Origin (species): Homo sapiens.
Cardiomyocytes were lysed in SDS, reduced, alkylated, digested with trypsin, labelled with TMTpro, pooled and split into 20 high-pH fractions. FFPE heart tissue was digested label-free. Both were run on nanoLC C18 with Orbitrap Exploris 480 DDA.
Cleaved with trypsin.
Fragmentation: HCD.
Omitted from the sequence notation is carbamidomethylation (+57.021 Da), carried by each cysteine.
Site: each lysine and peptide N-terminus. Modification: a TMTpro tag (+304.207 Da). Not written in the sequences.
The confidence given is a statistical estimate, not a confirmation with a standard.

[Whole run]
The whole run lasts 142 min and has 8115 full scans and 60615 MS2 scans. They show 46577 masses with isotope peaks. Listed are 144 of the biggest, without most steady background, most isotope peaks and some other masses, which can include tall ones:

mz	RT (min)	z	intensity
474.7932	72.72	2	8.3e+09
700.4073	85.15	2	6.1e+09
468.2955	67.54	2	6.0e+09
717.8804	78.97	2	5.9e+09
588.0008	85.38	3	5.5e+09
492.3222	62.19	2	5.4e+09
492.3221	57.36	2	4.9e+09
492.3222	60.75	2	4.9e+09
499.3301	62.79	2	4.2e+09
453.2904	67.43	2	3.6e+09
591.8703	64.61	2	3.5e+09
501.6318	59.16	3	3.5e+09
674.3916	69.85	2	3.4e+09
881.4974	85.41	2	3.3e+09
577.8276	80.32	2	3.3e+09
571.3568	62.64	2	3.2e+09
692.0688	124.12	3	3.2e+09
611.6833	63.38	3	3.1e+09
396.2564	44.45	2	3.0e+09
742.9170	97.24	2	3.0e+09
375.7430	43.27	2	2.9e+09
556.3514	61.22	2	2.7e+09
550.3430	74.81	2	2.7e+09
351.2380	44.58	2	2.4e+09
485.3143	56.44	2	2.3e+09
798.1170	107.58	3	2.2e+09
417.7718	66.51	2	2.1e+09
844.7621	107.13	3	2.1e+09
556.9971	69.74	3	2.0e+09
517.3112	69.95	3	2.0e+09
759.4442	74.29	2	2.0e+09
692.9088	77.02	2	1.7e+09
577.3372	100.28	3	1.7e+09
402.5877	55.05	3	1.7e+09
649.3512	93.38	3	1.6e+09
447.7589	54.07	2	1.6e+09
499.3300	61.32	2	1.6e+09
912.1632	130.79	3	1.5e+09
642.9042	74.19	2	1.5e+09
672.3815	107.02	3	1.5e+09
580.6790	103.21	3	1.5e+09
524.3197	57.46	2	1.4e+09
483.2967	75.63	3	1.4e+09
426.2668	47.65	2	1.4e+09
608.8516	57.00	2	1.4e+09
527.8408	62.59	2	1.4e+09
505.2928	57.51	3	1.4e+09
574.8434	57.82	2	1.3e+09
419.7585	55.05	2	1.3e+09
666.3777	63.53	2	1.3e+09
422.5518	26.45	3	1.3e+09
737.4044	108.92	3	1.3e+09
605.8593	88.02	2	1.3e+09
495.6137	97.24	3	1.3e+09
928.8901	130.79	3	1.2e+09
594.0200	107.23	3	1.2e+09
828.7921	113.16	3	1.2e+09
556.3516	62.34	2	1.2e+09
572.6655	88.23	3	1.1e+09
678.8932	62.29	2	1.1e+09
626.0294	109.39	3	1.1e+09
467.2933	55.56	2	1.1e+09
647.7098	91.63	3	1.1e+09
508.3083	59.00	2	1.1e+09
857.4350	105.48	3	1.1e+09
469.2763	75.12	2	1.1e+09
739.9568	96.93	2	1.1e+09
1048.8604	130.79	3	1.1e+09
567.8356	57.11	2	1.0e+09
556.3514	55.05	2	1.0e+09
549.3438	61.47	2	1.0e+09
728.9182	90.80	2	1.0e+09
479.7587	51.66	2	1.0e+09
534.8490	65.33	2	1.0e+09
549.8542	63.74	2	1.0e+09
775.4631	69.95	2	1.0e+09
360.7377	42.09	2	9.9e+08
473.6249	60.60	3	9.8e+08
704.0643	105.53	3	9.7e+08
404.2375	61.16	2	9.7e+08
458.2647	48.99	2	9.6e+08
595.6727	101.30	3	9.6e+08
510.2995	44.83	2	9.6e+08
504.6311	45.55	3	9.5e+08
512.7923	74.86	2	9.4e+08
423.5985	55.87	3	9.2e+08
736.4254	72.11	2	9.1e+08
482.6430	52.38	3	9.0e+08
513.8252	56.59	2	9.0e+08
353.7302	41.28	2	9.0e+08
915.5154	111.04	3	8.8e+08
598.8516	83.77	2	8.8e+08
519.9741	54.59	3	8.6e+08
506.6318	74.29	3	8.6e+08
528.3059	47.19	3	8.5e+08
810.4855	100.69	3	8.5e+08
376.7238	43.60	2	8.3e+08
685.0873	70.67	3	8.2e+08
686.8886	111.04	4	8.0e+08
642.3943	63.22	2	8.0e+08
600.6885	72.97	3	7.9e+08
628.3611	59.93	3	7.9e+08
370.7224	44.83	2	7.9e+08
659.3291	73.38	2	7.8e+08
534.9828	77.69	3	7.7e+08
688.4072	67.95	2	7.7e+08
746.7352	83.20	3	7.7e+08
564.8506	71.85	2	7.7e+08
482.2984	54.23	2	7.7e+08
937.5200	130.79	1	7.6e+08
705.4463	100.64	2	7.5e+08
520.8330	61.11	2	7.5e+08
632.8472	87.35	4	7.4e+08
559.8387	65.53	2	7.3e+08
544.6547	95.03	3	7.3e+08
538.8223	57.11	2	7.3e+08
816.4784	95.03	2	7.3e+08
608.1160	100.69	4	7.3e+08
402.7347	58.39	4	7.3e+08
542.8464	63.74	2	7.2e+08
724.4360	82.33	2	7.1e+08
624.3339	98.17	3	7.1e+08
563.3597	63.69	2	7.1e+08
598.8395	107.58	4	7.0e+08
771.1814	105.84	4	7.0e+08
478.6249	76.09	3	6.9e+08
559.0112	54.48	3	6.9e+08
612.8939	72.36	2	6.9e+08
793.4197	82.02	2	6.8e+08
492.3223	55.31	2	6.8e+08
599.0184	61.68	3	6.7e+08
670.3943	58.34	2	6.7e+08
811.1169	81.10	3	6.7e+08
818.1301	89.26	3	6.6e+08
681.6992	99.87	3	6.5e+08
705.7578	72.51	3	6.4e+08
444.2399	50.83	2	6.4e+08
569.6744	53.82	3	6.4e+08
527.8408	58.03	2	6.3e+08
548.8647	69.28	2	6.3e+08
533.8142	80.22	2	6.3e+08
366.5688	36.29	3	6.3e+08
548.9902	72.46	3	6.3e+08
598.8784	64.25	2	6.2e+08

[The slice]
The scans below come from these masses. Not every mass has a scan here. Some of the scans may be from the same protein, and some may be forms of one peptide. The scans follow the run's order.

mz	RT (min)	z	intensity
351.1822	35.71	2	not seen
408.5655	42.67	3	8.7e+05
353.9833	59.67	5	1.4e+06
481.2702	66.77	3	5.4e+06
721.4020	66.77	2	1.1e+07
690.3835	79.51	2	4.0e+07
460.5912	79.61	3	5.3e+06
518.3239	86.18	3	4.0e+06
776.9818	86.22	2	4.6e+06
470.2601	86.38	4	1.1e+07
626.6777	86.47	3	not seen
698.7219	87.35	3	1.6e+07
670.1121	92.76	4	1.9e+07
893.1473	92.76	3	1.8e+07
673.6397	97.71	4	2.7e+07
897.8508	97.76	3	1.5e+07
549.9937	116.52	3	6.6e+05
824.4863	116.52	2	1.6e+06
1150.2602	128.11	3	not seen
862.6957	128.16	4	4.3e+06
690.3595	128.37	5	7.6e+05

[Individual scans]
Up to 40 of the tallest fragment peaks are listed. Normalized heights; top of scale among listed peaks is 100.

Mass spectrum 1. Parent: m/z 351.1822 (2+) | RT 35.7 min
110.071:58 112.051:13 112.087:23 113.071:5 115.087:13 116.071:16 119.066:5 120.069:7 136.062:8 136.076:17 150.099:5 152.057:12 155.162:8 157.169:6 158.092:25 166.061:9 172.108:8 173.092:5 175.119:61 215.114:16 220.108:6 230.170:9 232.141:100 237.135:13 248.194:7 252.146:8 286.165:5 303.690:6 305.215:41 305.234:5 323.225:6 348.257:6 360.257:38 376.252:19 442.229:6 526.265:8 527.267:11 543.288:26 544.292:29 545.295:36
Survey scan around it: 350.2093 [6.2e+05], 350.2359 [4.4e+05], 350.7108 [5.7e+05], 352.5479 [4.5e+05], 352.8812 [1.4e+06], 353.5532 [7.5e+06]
Peak assignments: -
Proposed sequence: no confident match

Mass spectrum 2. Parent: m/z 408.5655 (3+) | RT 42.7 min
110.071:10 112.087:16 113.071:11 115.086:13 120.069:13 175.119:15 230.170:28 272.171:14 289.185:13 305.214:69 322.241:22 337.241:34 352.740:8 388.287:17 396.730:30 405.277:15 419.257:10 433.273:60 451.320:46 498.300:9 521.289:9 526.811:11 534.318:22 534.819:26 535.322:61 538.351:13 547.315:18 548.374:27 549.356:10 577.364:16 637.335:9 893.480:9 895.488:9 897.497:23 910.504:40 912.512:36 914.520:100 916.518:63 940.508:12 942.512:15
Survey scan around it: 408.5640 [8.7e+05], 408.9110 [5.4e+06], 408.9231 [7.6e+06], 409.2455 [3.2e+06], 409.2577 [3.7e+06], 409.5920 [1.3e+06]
Peak assignments: -
Proposed sequence: none found

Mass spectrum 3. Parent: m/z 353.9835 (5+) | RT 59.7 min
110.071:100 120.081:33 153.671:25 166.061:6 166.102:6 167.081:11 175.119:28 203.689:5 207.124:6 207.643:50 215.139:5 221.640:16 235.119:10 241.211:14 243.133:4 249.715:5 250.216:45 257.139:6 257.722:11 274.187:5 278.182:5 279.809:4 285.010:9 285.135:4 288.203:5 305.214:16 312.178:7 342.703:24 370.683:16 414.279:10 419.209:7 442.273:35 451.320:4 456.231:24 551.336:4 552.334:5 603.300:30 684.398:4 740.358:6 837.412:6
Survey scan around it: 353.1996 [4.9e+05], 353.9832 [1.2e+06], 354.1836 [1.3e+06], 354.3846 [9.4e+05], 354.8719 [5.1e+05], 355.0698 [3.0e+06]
Peak assignments:
mz,ion
110.071,Imm-H
120.081,Imm-F
175.119,y1
207.124,internal PH-CO
215.139,internal LE-CO
221.640,b1++
235.119,internal PH
243.133,internal LE
257.139,internal HF-CO
278.182,b2++
279.809,y7+++
285.135,internal HF
305.214,whole tag
312.178,y2
342.703,b3++
370.683,y6++
414.279,a1
419.209,y7++
442.273,b1
456.231,y4
603.300,y5
684.398,b3
740.358,y6
837.412,y7
Proposed sequence: HLEMNPHFGSHR, very strong, 99%
Protein: ATP-dependent RNA helicase A (DHX9, Q08211)

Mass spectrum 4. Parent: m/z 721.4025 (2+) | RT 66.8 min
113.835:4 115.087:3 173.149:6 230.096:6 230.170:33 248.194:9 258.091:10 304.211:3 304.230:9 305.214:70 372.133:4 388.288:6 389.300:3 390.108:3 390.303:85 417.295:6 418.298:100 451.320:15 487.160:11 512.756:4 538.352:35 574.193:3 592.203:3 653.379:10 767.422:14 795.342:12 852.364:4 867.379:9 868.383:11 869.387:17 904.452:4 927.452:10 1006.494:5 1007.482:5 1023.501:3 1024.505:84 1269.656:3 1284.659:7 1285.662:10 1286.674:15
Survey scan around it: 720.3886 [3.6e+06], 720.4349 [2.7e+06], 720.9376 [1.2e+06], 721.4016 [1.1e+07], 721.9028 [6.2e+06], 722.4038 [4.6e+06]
Peak assignments:
mz,ion
230.096,internal PC-CO
258.091,internal PC
305.214,whole tag
372.133,internal PCN
390.108,internal CND
390.303,a1
418.298,b1
451.320,y1
487.160,internal PCND
512.756,y6++
538.352,y2
574.193,internal PCNDS
653.379,y3
767.422,y4
904.452,b5
927.452,y5
1006.494,y6-H2O
1007.482,y6-NH3
1024.505,y6
Proposed sequence: IPCNDSK, very strong, 99%
Protein: Eukaryotic translation initiation factor 3 subunit I (EIF3I, Q13347)

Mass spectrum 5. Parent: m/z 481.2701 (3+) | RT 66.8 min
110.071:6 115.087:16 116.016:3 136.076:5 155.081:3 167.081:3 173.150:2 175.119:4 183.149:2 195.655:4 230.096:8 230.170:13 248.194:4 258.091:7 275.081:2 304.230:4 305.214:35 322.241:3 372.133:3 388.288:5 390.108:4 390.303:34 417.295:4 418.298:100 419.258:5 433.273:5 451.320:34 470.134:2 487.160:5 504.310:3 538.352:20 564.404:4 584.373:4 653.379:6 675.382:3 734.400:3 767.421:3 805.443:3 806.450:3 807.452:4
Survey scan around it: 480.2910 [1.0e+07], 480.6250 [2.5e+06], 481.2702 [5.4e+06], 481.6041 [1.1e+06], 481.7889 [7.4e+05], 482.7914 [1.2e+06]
Same neutral mass as scan 4, at another charge and at about the same time. The peaks in common include that scan's b1, y1, y2, y3 and y4.
Peak assignments:
mz,ion
230.096,internal PC-CO
258.091,internal PC
275.081,internal CN
305.214,whole tag
372.133,internal PCN
390.108,internal CND
390.303,a1
418.298,b1
451.320,y1
487.160,internal PCND
538.352,y2
653.379,y3
675.382,b3
767.421,y4
Proposed sequence: IPCNDSK, very strong, 99%
Protein: Eukaryotic translation initiation factor 3 subunit I (EIF3I, Q13347)

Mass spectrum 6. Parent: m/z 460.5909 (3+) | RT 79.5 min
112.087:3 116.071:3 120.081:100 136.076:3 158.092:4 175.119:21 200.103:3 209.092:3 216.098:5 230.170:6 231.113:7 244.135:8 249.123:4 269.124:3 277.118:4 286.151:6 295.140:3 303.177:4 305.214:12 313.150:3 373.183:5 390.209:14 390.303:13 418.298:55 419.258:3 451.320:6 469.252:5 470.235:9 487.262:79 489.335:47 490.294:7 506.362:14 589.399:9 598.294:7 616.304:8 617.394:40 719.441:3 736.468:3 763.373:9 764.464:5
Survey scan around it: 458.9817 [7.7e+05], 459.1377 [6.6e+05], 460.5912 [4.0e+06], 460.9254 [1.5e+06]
Peak assignments:
mz,ion
112.087,Imm-R-NH3
120.081,Imm-F
158.092,y1-NH3
175.119,y1
200.103,internal AQ
216.098,internal SQ
244.135,y4++
249.123,internal FE-CO
277.118,internal FE
286.151,y2-NH3
295.140,internal PSQ-H2O
303.177,y2
305.214,whole tag
313.150,internal PSQ
373.183,y3-NH3
390.209,y3
390.303,a1
418.298,b1
469.252,y4-H2O
470.235,y4-NH3
487.262,y4
489.335,b2
589.399,a3
598.294,y5-H2O
616.304,y5
617.394,b3
736.468,a4
763.373,y6
764.464,b4
Proposed sequence: LAQFEPSQR, very strong, 99%
Protein: ATP-dependent RNA helicase A (DHX9, Q08211)

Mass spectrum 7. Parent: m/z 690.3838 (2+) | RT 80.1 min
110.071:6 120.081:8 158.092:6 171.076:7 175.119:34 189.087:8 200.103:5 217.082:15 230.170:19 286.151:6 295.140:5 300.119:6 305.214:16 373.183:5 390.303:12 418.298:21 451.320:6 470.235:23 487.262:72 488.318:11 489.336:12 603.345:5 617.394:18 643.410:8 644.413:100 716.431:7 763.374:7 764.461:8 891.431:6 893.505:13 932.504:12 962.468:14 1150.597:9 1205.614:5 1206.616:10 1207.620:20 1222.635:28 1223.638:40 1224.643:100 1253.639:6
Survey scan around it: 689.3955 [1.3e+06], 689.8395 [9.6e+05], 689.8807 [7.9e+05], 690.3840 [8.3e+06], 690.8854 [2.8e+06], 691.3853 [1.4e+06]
Same neutral mass as scan 6, in a different charge state. Recurring here: that scan's b1, b2, b3, b4, y1, y4 and y6.
Peak assignments:
mz,ion
120.081,Imm-F
158.092,y1-NH3
175.119,y1
286.151,y2-NH3
305.214,whole tag
373.183,y3-NH3
390.303,a1
418.298,b1
470.235,y4-NH3
487.262,y4
489.336,b2
617.394,b3
763.374,y6
764.461,b4
891.431,y7
893.505,b5
962.468,y8
Proposed sequence: LAQFEPSQR, very strong, 99%
Protein: ATP-dependent RNA helicase A (DHX9, Q08211)

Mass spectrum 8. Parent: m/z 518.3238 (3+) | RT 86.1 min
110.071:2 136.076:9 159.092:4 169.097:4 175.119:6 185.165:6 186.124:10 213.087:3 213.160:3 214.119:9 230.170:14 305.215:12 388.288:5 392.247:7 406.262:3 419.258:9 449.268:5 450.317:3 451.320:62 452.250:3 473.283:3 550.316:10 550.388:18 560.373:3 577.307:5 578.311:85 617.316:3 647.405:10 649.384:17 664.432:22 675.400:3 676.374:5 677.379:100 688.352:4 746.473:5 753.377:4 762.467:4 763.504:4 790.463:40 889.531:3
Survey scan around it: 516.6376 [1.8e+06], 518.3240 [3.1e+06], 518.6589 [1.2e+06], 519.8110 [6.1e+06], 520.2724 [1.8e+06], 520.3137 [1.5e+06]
Peak assignments:
mz,ion
185.165,internal VL-CO
186.124,internal VN-CO
213.160,internal VL
214.119,internal VN
305.215,whole tag
392.247,b1
449.268,b2
451.320,y1
550.316,a3
550.388,y2
578.311,b3
647.405,y3-NH3
649.384,a4
664.432,y3
677.379,b4
746.473,y4-NH3
762.467,a5
763.504,y4
790.463,b5
889.531,b6
Proposed sequence: SGEVLVNVK, very strong, 99%
Protein: Eukaryotic translation initiation factor 3 subunit I (EIF3I, Q13347)

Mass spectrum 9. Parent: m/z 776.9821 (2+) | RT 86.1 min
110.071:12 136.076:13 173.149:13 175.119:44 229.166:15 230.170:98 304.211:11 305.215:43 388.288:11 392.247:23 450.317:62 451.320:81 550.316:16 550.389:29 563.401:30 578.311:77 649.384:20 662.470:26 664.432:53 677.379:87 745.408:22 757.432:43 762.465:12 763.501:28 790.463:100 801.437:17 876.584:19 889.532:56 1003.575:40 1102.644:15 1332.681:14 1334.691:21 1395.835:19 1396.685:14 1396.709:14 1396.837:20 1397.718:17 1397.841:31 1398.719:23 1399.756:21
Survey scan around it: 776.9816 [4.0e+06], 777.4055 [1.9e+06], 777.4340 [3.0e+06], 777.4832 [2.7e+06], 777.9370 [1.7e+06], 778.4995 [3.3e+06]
Same neutral mass as scan 8, in a different charge state and at about the same time. Recurring here: that scan's b3, b4, b5, b6, y1, y2, y3 and y4.
Peak assignments:
mz,ion
305.215,whole tag
392.247,b1
451.320,y1
550.316,a3
550.389,y2
578.311,b3
649.384,a4
664.432,y3
677.379,b4
762.465,a5
763.501,y4
790.463,b5
876.584,y5
889.532,b6
1003.575,b7
1102.644,b8
Proposed sequence: SGEVLVNVK, very strong, 99%
Protein: Eukaryotic translation initiation factor 3 subunit I (EIF3I, Q13347)

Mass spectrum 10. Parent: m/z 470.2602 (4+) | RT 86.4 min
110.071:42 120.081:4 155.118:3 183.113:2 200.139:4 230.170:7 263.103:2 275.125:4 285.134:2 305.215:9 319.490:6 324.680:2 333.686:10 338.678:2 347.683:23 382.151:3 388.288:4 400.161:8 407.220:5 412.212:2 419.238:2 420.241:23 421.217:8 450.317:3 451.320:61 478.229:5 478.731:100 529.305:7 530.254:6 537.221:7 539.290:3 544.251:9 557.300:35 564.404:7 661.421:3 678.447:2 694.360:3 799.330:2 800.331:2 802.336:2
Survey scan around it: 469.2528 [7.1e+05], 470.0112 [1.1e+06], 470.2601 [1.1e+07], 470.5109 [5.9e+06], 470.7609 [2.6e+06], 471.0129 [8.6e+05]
Peak assignments:
mz,ion
110.071,Imm-H
120.081,Imm-F
263.103,internal FD
275.125,internal HH
285.134,internal HF
305.215,whole tag
319.490,b5+++
338.678,b3-H2O++
347.683,b3++
400.161,internal HFD
412.212,b4-H2O++
420.241,b1
421.217,b4++
451.320,y1
478.731,b5++
529.305,a2
537.221,internal HHFD
539.290,b2-H2O
544.251,b6++
557.300,b2
564.404,y2
661.421,y3-NH3
678.447,y3
694.360,b3
Proposed sequence: DHHFDMINIK, very strong, 99%
Protein: NADH dehydrogenase [ubiquinone] 1 alpha subcomplex assembly factor 4 (NDUFAF4, Q9P032)

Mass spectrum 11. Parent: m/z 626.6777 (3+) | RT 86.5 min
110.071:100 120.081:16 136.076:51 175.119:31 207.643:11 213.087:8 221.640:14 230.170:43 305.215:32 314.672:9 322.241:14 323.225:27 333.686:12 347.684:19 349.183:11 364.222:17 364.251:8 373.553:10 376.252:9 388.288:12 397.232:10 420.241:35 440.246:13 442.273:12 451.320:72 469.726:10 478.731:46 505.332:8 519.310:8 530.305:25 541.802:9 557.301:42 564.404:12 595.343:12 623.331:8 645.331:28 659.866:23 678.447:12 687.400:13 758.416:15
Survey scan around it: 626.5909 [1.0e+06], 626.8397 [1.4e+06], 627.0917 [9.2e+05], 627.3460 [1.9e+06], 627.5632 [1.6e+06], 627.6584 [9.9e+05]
Same neutral mass as scan 10, in a different charge state and at about the same time. Shared peaks include that scan's b1, b2, b3++, b5++, y1, y2 and y3.
Peak assignments:
mz,ion
110.071,Imm-H
120.081,Imm-F
305.215,whole tag
347.684,b3++
420.241,b1
451.320,y1
469.726,b5-H2O++
478.731,b5++
557.301,b2
564.404,y2
678.447,y3
Proposed sequence: DHHFDMINIK, very strong, 99%
Protein: NADH dehydrogenase [ubiquinone] 1 alpha subcomplex assembly factor 4 (NDUFAF4, Q9P032)

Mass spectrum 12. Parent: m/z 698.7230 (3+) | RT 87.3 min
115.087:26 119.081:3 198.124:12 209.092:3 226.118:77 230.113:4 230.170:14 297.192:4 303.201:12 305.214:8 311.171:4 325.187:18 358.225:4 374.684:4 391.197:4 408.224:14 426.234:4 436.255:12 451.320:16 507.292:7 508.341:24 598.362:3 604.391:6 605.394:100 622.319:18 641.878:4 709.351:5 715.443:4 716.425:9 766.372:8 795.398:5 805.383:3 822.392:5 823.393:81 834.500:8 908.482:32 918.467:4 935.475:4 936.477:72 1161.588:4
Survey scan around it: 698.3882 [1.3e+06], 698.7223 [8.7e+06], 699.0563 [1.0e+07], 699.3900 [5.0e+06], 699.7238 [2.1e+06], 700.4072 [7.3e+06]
Peak assignments:
mz,ion
198.124,internal PQ-CO
226.118,internal PQ
230.113,internal TQ
303.201,y3++
305.214,whole tag
325.187,internal PQV
426.234,internal PQVT
436.255,b1
451.320,y1
507.292,b2
508.341,y2
605.394,y3
622.319,b3
709.351,b4
715.443,y4-H2O
716.425,y4-NH3
766.372,b5
795.398,a6
805.383,b6-H2O
823.393,b6
834.500,y5
908.482,a7
918.467,b7-H2O
936.477,b7
1161.588,b9
Proposed sequence: MADSGGLPQVTQPGK, very strong, 99%
Protein: Protein NDRG4 (NDRG4, Q9ULP0)

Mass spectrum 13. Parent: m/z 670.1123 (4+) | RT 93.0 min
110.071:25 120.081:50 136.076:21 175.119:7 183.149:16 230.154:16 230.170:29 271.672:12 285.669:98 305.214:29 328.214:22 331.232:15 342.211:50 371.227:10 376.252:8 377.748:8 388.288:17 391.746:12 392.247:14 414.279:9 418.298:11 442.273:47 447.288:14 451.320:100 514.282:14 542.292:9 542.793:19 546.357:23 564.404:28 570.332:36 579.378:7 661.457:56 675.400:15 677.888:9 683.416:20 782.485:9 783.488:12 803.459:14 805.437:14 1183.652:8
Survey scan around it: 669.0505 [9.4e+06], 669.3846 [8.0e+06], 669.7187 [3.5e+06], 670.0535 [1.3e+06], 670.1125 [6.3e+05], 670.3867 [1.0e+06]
Peak assignments:
mz,ion
110.071,Imm-H
136.076,Imm-Y
305.214,whole tag
418.298,b1
451.320,y1
542.292,y6-H2O++
579.378,y2
805.437,b5
Proposed sequence: LGQSDPAPLQHQMDIYQK, strong, 90%
Protein: Transketolase (TKT, P29401)

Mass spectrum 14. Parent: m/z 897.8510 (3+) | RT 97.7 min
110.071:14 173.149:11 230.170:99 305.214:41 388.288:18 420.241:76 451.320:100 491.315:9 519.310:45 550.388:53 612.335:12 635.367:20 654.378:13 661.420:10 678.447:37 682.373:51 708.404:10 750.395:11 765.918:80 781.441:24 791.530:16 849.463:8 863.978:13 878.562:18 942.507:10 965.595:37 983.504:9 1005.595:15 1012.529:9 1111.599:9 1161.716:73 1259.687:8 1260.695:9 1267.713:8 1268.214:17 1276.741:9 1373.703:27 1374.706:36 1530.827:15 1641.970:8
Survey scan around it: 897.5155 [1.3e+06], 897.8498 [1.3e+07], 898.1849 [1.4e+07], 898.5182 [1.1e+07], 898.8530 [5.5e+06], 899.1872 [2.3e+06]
Peak assignments:
mz,ion
305.214,whole tag
420.241,b1
451.320,y1
491.315,a2
519.310,b2
550.388,y2
612.335,internal PVSSLQ
635.367,internal DSK
654.378,a3
661.420,y3-NH3
678.447,y3
682.373,b3
708.404,b7++
750.395,internal DSKD
765.918,b8++
781.441,b4
791.530,y4
863.978,b10++
878.562,y5
965.595,y6
983.504,b6
1005.595,y13++
1161.716,y8
1276.741,y9
1530.827,b8
Proposed sequence: DVYVDSKDPVSSLQVK, very strong, 99%
Protein: NADH dehydrogenase [ubiquinone] 1 alpha subcomplex assembly factor 4 (NDUFAF4, Q9P032)

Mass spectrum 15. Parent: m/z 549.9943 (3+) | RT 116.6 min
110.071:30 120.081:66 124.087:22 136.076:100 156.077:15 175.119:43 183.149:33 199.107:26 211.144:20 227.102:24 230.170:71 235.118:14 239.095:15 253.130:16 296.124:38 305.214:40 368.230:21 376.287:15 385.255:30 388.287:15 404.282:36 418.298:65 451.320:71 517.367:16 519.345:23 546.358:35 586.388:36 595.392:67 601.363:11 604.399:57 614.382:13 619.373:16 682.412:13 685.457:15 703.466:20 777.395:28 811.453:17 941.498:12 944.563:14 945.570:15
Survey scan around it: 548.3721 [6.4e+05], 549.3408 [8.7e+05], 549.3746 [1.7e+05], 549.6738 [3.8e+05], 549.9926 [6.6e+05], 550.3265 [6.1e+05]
Peak assignments:
mz,ion
136.076,Imm-Y
175.119,y1
305.214,whole tag
368.230,y3-NH3
385.255,y3
418.298,b1
519.345,b2
595.392,y5
682.412,b3
811.453,b4
Proposed sequence: ITYEEIPLPIR, very strong, 99%
Protein: Bis(monoacylglycero)phosphate synthase CLN5 (CLN5, O75503)

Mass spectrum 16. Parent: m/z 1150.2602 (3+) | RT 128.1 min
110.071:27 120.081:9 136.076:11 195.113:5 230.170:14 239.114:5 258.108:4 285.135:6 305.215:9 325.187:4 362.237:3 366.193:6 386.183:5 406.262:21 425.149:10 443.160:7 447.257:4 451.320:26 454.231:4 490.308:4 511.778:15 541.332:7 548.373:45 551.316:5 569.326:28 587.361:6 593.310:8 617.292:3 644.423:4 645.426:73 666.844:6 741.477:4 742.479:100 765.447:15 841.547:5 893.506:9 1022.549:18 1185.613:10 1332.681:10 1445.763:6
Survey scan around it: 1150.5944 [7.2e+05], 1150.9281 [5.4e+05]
Peak assignments:
mz,ion
110.071,Imm-H
120.081,Imm-F
136.076,Imm-Y
195.113,internal PP
239.114,internal TH
258.108,internal QE
285.135,internal HF
305.215,whole tag
325.187,internal PVQ
386.183,internal THF
406.262,b1
451.320,y1
454.231,internal PVQE
541.332,a2
548.373,y2
551.316,b2-H2O
569.326,b2
617.292,internal PVQEY
645.426,y3
742.479,y4
765.447,b4
841.547,y5
893.506,b5
1022.549,b6
1185.613,b7
1332.681,b8
1445.763,b9
Proposed sequence: TYPVQEYFLEDCIQMTHFVPPPK selected as M+1, very strong, 99%
Protein: ATP-dependent RNA helicase A (DHX9, Q08211)

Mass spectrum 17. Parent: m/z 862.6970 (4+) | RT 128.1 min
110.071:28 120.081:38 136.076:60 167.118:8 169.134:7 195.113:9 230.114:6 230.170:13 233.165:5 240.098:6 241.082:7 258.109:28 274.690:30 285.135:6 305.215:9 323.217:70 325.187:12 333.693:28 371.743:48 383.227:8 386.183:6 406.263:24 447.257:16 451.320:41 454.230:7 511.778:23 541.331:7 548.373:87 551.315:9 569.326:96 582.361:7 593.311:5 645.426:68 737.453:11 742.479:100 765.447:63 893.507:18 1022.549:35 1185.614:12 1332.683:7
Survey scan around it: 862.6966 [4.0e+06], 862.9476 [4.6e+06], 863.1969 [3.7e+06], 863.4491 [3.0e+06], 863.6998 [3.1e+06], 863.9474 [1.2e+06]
Peak assignments:
mz,ion
110.071,Imm-H
120.081,Imm-F
136.076,Imm-Y
167.118,internal PP-CO
195.113,internal PP
230.114,internal QE-CO
240.098,internal QE-H2O
258.109,internal QE
274.690,y2++
285.135,internal HF
305.215,whole tag
323.217,y3++
325.187,internal PVQ
371.743,y4++
386.183,internal THF
406.263,b1
451.320,y1
454.230,internal PVQE
541.331,a2
548.373,y2
551.315,b2-H2O
569.326,b2
645.426,y3
737.453,a4
742.479,y4
765.447,b4
893.507,b5
1022.549,b6
1185.614,b7
1332.683,b8
Proposed sequence: TYPVQEYFLEDCIQMTHFVPPPK, very strong, 99%
Protein: ATP-dependent RNA helicase A (DHX9, Q08211)

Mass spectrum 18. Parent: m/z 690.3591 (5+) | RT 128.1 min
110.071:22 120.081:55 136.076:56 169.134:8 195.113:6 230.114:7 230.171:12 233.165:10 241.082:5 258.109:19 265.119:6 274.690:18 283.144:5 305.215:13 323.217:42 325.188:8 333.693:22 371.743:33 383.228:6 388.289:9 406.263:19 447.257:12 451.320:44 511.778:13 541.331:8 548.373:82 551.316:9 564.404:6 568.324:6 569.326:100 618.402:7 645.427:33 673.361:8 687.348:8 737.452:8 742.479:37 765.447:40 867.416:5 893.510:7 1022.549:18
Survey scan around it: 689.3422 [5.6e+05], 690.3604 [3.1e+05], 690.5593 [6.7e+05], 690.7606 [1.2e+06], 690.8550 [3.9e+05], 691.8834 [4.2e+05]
Same neutral mass as scan 17, at another charge and at about the same time. The peaks in common include that scan's b6, y1, y2, y2++, y3, y3++, y4 and y4++.
Peak assignments:
mz,ion
110.071,Imm-H
120.081,Imm-F
136.076,Imm-Y
195.113,internal PP
230.114,internal QE-CO
258.109,internal QE
274.690,y2++
305.215,whole tag
323.217,y3++
325.188,internal PVQ
371.743,y4++
406.263,b1
451.320,y1
541.331,a2
548.373,y2
551.316,b2-H2O
569.326,b2
645.427,y3
737.452,a4
742.479,y4
765.447,b4
893.510,b5
1022.549,b6
Proposed sequence: TYPVQEYFLEDCIQMTHFVPPPK, strong, 90%
Protein: ATP-dependent RNA helicase A (DHX9, Q08211)

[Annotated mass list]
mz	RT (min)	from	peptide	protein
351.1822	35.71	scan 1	unknown	-
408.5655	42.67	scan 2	unknown	-
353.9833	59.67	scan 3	HLEMNPHFGSHR	DHX9
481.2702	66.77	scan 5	IPCNDSK	EIF3I
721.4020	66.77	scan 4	IPCNDSK	EIF3I
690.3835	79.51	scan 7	LAQFEPSQR	DHX9
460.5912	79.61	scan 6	LAQFEPSQR	DHX9
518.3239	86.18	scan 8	SGEVLVNVK	EIF3I
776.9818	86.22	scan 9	SGEVLVNVK	EIF3I
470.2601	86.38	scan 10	DHHFDMINIK	NDUFAF4
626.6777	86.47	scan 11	DHHFDMINIK	NDUFAF4
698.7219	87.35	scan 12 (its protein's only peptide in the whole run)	MADSGGLPQVTQPGK	NDRG4 (rests on one peptide)
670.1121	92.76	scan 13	LGQSDPAPLQHQMDIYQK	TKT
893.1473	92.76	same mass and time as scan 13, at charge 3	LGQSDPAPLQHQMDIYQK	TKT
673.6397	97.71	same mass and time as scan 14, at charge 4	DVYVDSKDPVSSLQVK	NDUFAF4
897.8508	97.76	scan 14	DVYVDSKDPVSSLQVK	NDUFAF4
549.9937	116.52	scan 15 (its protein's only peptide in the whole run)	ITYEEIPLPIR	CLN5 (rests on one peptide)
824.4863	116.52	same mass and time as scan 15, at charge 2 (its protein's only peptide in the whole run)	ITYEEIPLPIR	CLN5 (rests on one peptide)
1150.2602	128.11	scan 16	TYPVQEYFLEDCIQMTHFVPPPK selected as M+1	DHX9
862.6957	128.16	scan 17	TYPVQEYFLEDCIQMTHFVPPPK	DHX9
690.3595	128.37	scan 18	TYPVQEYFLEDCIQMTHFVPPPK	DHX9

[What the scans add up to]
- Scans 3, 6, 7, 16, 17 and 18: 3 peptides of ATP-dependent RNA helicase A (DHX9, Q08211). These scans cover residues 315-323, 567-589 and 669-680 of its 1270 residues.
- Scans 4, 5, 8 and 9: 2 peptides of Eukaryotic translation initiation factor 3 subunit I (EIF3I, Q13347). These scans cover residues 142-148 and 177-185 of its 325 residues.
- Scans 10, 11 and 14: 2 peptides of NADH dehydrogenase [ubiquinone] 1 alpha subcomplex assembly factor 4 (NDUFAF4, Q9P032). These scans cover residues 67-82 and 98-107 of its 175 residues.